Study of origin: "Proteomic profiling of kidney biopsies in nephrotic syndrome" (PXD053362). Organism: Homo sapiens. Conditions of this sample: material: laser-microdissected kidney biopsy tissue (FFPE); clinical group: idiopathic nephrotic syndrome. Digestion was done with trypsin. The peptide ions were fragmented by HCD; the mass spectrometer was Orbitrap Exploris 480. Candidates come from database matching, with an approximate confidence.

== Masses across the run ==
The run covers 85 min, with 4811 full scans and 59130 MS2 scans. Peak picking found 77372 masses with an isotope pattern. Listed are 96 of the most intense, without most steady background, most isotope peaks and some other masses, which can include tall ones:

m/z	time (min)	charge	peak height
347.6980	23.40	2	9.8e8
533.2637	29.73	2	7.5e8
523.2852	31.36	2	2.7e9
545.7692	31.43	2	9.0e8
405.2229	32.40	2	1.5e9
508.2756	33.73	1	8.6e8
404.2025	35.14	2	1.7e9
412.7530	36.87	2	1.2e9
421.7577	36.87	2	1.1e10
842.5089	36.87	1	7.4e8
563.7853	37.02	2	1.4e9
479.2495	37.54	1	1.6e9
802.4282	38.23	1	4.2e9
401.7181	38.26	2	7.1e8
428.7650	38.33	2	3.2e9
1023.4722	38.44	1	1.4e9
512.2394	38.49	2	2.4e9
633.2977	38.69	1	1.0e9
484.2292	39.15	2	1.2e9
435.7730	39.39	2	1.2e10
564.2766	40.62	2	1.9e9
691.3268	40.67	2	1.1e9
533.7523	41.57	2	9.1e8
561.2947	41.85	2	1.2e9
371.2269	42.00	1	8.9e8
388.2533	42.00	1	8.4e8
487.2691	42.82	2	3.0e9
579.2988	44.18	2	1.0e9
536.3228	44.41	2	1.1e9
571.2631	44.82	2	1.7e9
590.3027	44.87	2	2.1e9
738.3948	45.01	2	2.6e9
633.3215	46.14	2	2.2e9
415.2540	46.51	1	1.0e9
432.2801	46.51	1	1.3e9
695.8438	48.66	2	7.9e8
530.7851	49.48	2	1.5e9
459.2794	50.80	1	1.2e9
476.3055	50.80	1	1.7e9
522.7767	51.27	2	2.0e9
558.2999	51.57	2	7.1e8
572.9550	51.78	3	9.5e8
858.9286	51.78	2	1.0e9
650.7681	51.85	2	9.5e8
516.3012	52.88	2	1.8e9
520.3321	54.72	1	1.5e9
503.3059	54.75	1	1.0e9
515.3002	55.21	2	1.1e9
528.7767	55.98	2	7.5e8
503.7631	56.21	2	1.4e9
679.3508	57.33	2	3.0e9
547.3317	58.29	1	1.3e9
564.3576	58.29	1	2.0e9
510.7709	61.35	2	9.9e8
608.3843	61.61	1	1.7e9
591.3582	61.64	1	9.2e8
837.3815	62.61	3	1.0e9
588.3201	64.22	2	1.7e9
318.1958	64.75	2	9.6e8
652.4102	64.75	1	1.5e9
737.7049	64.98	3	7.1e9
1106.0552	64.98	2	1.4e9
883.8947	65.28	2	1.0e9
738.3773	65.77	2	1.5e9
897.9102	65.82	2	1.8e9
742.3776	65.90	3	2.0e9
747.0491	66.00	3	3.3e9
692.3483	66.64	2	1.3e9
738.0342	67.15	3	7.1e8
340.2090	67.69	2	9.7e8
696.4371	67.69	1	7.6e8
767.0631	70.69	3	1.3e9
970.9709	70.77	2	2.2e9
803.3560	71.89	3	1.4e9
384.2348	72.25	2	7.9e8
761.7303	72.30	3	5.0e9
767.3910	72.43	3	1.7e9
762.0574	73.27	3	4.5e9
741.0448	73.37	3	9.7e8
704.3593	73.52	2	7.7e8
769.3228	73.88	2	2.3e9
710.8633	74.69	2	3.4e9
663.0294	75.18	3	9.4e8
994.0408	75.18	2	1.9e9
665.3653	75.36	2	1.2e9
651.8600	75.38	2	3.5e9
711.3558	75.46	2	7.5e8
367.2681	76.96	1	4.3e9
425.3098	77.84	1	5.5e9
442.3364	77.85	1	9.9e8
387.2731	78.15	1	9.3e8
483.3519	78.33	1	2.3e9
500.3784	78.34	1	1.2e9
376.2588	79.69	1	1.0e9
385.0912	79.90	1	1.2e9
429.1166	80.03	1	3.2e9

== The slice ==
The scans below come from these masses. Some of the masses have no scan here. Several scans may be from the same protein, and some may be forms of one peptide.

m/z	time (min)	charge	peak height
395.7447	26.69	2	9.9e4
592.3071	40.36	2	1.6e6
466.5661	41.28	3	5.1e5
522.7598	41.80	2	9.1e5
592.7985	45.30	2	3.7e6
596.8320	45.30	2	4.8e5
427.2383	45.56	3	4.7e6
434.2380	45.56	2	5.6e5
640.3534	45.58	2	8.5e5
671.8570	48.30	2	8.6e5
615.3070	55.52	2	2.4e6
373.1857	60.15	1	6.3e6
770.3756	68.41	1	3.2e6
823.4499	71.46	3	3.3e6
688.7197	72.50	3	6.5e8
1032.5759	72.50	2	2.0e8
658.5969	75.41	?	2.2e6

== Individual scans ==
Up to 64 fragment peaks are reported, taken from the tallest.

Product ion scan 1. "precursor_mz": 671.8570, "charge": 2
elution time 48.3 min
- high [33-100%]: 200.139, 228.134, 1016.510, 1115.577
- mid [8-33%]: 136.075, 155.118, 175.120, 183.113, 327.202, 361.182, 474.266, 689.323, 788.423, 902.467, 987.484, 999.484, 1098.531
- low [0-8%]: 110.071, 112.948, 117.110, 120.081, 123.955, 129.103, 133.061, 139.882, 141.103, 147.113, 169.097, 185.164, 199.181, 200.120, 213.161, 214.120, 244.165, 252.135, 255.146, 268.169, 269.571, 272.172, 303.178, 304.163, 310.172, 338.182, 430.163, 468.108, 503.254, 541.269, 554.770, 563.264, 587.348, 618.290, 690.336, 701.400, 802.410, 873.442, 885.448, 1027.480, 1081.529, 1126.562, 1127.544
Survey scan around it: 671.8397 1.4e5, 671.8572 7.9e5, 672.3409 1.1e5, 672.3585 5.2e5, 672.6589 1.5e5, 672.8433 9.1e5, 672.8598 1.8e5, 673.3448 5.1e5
Best hit: NIVNNSNILGER, probability 0.99
From: Medium-chain acyl-CoA ligase ACSF2, mitochondrial (ACSF2, Q96CM8)
Fragment ions: 175.120 y1+; 304.163 y2+; 361.182 y3+; 474.266 y4+; 587.348 y5+; 701.400 y6+; 788.423 y7+; 902.467 y8+; 1016.510 y9+; 1115.577 y10+; 228.134 b2+; 327.202 b3+; 885.448 y8-NH3+; 999.484 y9-NH3+; 200.139 a2+; 185.164 int. IV-CO; 213.161 int. IV; 214.120 int. VN

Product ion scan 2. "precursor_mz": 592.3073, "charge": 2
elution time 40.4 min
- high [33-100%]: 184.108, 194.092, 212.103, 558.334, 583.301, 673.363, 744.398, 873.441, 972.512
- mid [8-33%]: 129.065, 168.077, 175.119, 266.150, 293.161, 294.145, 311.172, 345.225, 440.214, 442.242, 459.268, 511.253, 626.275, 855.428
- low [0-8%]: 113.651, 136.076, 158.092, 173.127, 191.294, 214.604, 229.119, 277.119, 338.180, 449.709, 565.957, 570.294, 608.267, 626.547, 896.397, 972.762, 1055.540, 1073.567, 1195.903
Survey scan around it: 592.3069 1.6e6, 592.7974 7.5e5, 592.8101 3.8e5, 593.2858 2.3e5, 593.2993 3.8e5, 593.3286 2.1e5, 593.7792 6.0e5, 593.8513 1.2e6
Best hit: QT(-18.01)VEADVNGLR, probability 0.90
From: Keratin, type I cytoskeletal 16 (KRT16, P08779) (or a close relative), a common contaminant
Fragment ions: 175.119 y1+; 345.225 y3+; 459.268 y4+; 558.334 y5+; 673.363 y6+; 744.398 y7+; 873.441 y8+; 972.512 y9+; 1055.540 y10+; 212.103 b2+; 311.172 b3+; 440.214 b4+; 511.253 b5+; 626.275 b6+; 158.092 y1-NH3+; 442.242 y4-NH3+; 855.428 y8-H2O+; 194.092 b2-H2O+; 293.161 b3-H2O+; 294.145 b3-NH3+; 608.267 b6-H2O+; 184.108 a2+; 583.301 precursor-H2O++; 229.119 int. VE

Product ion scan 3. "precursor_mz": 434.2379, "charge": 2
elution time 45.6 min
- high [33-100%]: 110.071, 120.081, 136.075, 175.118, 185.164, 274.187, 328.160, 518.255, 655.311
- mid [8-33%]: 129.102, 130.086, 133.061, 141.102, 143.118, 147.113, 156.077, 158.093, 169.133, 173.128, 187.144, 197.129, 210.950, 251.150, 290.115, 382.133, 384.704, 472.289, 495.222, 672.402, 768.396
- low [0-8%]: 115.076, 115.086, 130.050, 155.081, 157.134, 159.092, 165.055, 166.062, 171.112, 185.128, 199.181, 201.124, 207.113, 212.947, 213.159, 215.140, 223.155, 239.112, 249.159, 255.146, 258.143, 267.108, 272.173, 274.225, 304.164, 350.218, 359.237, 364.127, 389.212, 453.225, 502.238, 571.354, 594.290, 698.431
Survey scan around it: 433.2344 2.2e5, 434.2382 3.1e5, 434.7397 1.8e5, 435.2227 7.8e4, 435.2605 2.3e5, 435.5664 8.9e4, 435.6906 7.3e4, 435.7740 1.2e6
Best hit: VLHEDVR, probability 0.99
From: Medium-chain acyl-CoA ligase ACSF2, mitochondrial (ACSF2, Q96CM8)
Fragment ions: 175.118 y1+; 274.187 y2+; 389.212 y3+; 518.255 y4+; 655.311 y5+; 328.160 y5++; 768.396 y6+; 384.704 y6++; 213.159 b2+; 350.218 b3+; 594.290 b5+; 158.093 y1-NH3+; 185.164 a2+; 223.155 int. LH-CO; 239.112 int. HE-CO; 251.150 int. LH; 267.108 int. HE; 364.127 int. HED-H2O; 382.133 int. HED; 495.222 int. LHED; 110.071 immonium H

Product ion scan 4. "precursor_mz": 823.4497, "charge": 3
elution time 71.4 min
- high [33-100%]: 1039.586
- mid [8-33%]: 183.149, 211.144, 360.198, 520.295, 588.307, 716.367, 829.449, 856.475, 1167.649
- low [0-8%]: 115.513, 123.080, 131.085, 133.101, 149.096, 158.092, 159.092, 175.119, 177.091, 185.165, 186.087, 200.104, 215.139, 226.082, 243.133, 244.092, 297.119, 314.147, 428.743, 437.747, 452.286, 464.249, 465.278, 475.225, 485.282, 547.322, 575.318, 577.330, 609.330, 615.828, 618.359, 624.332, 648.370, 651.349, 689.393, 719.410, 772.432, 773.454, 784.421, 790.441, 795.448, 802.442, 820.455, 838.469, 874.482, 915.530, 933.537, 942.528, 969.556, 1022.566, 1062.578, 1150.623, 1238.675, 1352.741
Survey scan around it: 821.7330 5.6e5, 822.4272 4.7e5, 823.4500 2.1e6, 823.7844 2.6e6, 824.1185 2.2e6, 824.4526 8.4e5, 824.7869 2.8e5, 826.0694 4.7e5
Best hit: NK(+162.05)IIAATIENAQPILQIDNAR, probability 0.70
From: Keratin, type I cytoskeletal 16 (KRT16, P08779) (or a close relative), a common contaminant, if the peptide is right
Fragment ions: 175.119 y1+; 360.198 y3+; 475.225 y4+; 588.307 y5+; 716.367 y6+; 829.449 y7+; 942.528 y8+; 1039.586 y9+; 520.295 y9++; 1167.649 y10+; 1238.675 y11+; 1352.741 y12+; 874.482 b7+; 437.747 b7++; 615.828 b10++; 651.349 b11++; 820.455 b14++; 158.092 y1-NH3+; 1022.566 y9-NH3+; 1150.623 y10-NH3+; 575.318 y10-H2O++; 856.475 b7-H2O+; 428.743 b7-H2O++; 969.556 b8-H2O+; 485.282 b8-H2O++; 183.149 int. PI-CO; 186.087 int. NA; 200.104 int. AQ; 211.144 int. PI; 215.139 int. TI; 226.082 int. EN-H2O; 243.133 int. IE; 244.092 int. EN; 314.147 int. NAQ; 452.286 int. QPIL

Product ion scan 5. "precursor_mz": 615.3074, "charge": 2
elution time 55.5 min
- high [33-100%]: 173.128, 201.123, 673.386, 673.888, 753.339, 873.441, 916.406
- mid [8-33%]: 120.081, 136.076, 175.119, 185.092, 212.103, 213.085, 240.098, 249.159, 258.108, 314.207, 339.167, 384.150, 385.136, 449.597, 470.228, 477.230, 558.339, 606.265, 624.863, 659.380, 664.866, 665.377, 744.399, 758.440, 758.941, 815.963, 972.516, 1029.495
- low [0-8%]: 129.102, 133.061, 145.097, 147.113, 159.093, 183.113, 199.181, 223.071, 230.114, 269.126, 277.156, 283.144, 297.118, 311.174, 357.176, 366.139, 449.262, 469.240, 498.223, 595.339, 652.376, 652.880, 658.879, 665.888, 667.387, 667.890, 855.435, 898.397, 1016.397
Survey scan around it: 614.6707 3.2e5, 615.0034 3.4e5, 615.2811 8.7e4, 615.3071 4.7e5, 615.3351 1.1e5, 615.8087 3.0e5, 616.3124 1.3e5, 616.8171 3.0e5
Compared with scan 2, this peptide measures about 46.00 Da heavier. Shared peaks include scan 2's y1+, y5+, y7+, y8+ and y9+. Moved by the same mass: scan 2's b2+ to 258.108, b3+ to 357.176.
Best hit: (+27.99)-QTVEADVNGLR, probability 0.80; alternatively QT(+27.99)VEADVNGLR, probability 0.10
From: Keratin, type I cytoskeletal 16 (KRT16, P08779) (or a close relative), a common contaminant
Fragment ions (first sequence): 175.119 y1+; 558.339 y5+; 744.399 y7+; 873.441 y8+; 972.516 y9+; 258.108 b2+; 357.176 b3+; 855.435 y8-H2O+; 240.098 b2-H2O+; 339.167 b3-H2O+; 753.339 b7-H2O+; 230.114 a2+

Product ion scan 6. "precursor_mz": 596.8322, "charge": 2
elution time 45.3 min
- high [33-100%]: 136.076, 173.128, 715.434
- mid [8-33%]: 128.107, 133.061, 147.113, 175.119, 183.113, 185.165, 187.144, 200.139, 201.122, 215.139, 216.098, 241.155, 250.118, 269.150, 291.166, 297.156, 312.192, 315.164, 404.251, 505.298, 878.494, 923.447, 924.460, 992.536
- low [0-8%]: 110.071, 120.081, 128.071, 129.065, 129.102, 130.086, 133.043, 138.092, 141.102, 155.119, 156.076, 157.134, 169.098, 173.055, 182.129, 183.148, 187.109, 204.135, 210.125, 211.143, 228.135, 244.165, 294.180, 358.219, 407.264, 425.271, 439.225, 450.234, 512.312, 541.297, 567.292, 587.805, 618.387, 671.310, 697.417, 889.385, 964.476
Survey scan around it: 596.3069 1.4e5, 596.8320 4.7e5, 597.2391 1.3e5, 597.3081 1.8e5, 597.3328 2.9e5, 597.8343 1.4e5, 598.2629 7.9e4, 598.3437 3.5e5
Best hit: VTNYPLTISGK, probability 0.99
From: Medium-chain acyl-CoA ligase ACSF2, mitochondrial (ACSF2, Q96CM8)
Fragment ions: 147.113 y1+; 204.135 y2+; 291.166 y3+; 404.251 y4+; 505.298 y5+; 618.387 y6+; 715.434 y7+; 358.219 y7++; 878.494 y8+; 992.536 y9+; 201.122 b2+; 315.164 b3+; 129.102 y1-H2O+; 130.086 y1-NH3+; 187.109 y2-NH3+; 697.417 y7-H2O+; 183.113 b2-H2O+; 297.156 b3-H2O+; 173.128 a2+; 183.148 int. PL-CO; 187.144 int. LT-CO; 211.143 int. PL; 215.139 int. LT; 216.098 int. TN; 294.180 int. PLT-H2O; 312.192 int. PLT; 136.076 immonium Y

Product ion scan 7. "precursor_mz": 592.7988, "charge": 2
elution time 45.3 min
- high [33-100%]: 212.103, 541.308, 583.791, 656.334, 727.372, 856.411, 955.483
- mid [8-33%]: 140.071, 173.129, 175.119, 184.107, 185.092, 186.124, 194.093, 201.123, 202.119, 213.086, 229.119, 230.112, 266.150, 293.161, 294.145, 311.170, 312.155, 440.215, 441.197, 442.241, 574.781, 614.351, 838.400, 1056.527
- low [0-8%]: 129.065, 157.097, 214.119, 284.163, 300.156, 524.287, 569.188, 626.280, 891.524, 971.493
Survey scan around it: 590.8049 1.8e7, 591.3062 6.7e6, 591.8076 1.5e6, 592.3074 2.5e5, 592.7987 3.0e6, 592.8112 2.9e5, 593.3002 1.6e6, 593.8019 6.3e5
Best hit: QTVEADVN(-17.03)GLR, probability 0.70
From: Keratin, type I cytoskeletal 16 (KRT16, P08779) (or a close relative), a common contaminant, if the peptide is right
Fragment ions: 175.119 y1+; 442.241 y4+; 541.308 y5+; 656.334 y6+; 727.372 y7+; 856.411 y8+; 955.483 y9+; 1056.527 y10+; 230.112 b2+; 524.287 y5-NH3+; 838.400 y8-H2O+; 212.103 b2-H2O+; 213.086 b2-NH3+; 311.170 b3-H2O+; 312.155 b3-NH3+; 440.215 b4-H2O+; 441.197 b4-NH3+; 626.280 b6-H2O+; 202.119 a2+; 583.791 precursor-H2O++; 173.129 int. TV-CO; 201.123 int. TV; 229.119 int. VE; 300.156 int. VEA

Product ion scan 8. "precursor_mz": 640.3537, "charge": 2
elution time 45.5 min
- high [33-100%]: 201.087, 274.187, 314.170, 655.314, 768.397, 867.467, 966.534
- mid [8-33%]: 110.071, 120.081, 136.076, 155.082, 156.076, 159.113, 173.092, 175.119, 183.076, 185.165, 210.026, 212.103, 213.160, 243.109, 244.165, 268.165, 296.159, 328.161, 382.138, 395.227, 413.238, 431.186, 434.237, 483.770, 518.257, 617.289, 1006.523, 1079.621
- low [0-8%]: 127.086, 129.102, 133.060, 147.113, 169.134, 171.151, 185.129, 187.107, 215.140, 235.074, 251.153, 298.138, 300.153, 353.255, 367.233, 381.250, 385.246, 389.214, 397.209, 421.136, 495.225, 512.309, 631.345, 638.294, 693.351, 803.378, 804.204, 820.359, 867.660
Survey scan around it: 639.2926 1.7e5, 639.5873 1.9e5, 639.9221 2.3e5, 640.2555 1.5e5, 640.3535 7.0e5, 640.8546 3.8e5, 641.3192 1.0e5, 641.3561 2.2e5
Relative to scan 3, the neutral mass is about 412.23 Da heavier. The two peak together, so the shorter may have broken off the longer in the ion source. Shared peaks include scan 3's y1+, y2+, y3+, y4+, y5+, y5++ and y6+. Shifted by that mass: that scan's b5+ to 1006.523 (b9+ here).
Best hit: EALVVLHEDVR, probability 0.99
From: Medium-chain acyl-CoA ligase ACSF2, mitochondrial (ACSF2, Q96CM8)
Fragment ions: 175.119 y1+; 274.187 y2+; 389.214 y3+; 518.257 y4+; 655.314 y5+; 328.161 y5++; 768.397 y6+; 867.467 y7+; 434.237 y7++; 966.534 y8+; 483.770 y8++; 1079.621 y9+; 201.087 b2+; 314.170 b3+; 413.238 b4+; 512.309 b5+; 1006.523 b9+; 638.294 y5-NH3+; 183.076 b2-H2O+; 296.159 b3-H2O+; 395.227 b4-H2O+; 173.092 a2+; 385.246 a4+; 631.345 precursor-H2O++; 185.129 int. AL; 185.165 int. LV-CO; 213.160 int. LV; 382.138 int. HED; 110.071 immonium H

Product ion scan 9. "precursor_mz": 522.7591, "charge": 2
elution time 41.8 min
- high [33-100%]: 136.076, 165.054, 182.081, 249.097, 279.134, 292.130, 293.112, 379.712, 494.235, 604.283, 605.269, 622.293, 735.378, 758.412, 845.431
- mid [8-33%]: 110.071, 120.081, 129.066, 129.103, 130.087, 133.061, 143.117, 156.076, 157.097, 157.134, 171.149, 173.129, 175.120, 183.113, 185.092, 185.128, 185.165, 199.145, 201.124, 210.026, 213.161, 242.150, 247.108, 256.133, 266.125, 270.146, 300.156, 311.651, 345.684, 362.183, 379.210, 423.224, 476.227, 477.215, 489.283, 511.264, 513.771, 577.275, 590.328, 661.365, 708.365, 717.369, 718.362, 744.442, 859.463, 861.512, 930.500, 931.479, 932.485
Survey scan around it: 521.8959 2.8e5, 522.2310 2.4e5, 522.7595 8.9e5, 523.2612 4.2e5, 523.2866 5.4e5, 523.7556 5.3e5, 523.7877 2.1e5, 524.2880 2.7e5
Best hit: QHLDQLQY, probability 0.99
From: Medium-chain acyl-CoA ligase ACSF2, mitochondrial (ACSF2, Q96CM8)
Fragment ions: 182.081 y1+; 423.224 y3+; 266.125 b2+; 379.210 b3+; 494.235 b4+; 622.293 b5+; 311.651 b5++; 735.378 b6+; 292.130 y2-H2O+; 293.112 y2-NH3+; 249.097 b2-NH3+; 362.183 b3-NH3+; 476.227 b4-H2O+; 604.283 b5-H2O+; 605.269 b5-NH3+; 717.369 b6-H2O+; 845.431 b7-H2O+; 242.150 int. QL; 110.071 immonium H; 136.076 immonium Y

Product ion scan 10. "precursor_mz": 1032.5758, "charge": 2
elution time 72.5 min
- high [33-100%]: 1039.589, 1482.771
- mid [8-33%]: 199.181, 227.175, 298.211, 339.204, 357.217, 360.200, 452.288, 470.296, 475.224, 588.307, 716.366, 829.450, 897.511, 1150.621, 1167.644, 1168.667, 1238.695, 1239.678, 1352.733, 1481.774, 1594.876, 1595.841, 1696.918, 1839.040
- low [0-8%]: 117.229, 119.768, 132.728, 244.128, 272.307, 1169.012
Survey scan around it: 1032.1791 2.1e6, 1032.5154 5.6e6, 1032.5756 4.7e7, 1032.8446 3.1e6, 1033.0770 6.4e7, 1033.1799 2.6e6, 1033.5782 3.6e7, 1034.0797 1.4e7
Best hit: IIAATIENAQPILQIDNAR, probability 0.99
From: Keratin, type I cytoskeletal 16 (KRT16, P08779) (or a close relative), a common contaminant
Fragment ions: 360.200 y3+; 475.224 y4+; 588.307 y5+; 716.366 y6+; 829.450 y7+; 1039.589 y9+; 1167.644 y10+; 1238.695 y11+; 1352.733 y12+; 1481.774 y13+; 1594.876 y14+; 227.175 b2+; 298.211 b3+; 470.296 b5+; 897.511 b9+; 1150.621 y10-NH3+; 452.288 b5-H2O+; 199.181 a2+; 244.128 int. AAT; 339.204 int. QPI; 1482.771 y13+ iso1

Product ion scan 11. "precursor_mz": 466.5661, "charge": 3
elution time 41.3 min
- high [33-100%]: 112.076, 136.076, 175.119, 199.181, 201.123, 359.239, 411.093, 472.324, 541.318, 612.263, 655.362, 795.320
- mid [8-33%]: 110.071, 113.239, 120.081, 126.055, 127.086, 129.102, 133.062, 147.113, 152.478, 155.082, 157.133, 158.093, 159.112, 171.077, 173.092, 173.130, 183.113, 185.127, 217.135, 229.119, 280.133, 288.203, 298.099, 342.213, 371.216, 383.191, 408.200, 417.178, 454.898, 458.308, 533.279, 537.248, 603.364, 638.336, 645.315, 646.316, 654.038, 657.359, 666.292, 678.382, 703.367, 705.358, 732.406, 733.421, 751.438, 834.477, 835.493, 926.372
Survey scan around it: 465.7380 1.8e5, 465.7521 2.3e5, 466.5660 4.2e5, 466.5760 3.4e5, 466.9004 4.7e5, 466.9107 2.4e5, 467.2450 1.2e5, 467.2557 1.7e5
Best hit: K(+27.99)NHEEEMLALR, probability 0.80
From: Keratin, type I cytoskeletal 16 (KRT16, P08779) (or a close relative), a common contaminant, if the peptide is right
Fragment ions: 175.119 y1+; 288.203 y2+; 359.239 y3+; 472.324 y4+; 603.364 y5+; 732.406 y6+; 136.076 b2++; 408.200 b3+; 537.248 b4+; 666.292 b5+; 795.320 b6+; 926.372 b7+; 158.093 y1-NH3+; 342.213 y3-NH3+; 129.102 a1+; 157.133 int. LA-CO; 185.127 int. LA; 110.071 immonium H

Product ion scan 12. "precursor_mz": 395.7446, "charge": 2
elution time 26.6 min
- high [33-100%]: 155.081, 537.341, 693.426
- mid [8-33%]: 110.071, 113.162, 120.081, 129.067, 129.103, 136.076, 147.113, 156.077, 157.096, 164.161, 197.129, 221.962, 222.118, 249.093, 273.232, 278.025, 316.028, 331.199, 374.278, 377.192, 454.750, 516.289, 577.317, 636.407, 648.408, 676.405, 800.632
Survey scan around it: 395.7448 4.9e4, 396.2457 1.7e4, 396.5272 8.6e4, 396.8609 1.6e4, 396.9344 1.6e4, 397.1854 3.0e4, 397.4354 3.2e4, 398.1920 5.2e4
Best hit: VGPYVKK, probability 0.85
From: Phosphoglucomutase-1 (PGM1, P36871)
Fragment ions: 147.113 y1+; 374.278 y3+; 537.341 y4+; 157.096 b2+; 129.103 a2+; 136.076 immonium Y

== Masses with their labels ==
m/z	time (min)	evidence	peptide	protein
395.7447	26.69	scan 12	VGPYVKK	PGM1
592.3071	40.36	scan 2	QT(-18.01)VEADVNGLR	KRT16 (or a close relative), a contaminant
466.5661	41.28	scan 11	K(+27.99)NHEEEMLALR (uncertain)	KRT16 (or a close relative), a contaminant, if the peptide is right
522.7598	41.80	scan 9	QHLDQLQY	ACSF2
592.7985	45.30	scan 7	QTVEADVN(-17.03)GLR (uncertain)	KRT16 (or a close relative), a contaminant, if the peptide is right
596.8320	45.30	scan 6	VTNYPLTISGK	ACSF2
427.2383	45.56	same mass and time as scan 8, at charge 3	EALVVLHEDVR	ACSF2
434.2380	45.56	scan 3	VLHEDVR	ACSF2
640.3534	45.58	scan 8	EALVVLHEDVR	ACSF2
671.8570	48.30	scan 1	NIVNNSNILGER	ACSF2
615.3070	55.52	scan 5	(+27.99)-QTVEADVNGLR (site uncertain)	KRT16 (or a close relative), a contaminant
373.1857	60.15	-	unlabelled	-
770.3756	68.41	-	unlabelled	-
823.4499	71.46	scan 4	NK(+162.05)IIAATIENAQPILQIDNAR (uncertain)	KRT16 (or a close relative), a contaminant, if the peptide is right
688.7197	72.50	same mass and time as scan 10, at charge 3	IIAATIENAQPILQIDNAR	KRT16 (or a close relative), a contaminant
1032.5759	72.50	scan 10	IIAATIENAQPILQIDNAR	KRT16 (or a close relative), a contaminant
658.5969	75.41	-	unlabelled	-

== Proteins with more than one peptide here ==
- Scans 1, 3, 6, 8 and 9: 5 peptides of Medium-chain acyl-CoA ligase ACSF2, mitochondrial (ACSF2, Q96CM8). These scans cover residues 89-99, 240-247, 279-290 and 589-599 of its 615 residues.
- Scans 2, 5 and 10: 2 peptides of Keratin, type I cytoskeletal 16 (KRT16, P08779), a common contaminant. These scans cover residues 178-196 and 214-224 of its 473 residues. Scans 4, 7 and 11 may belong here too.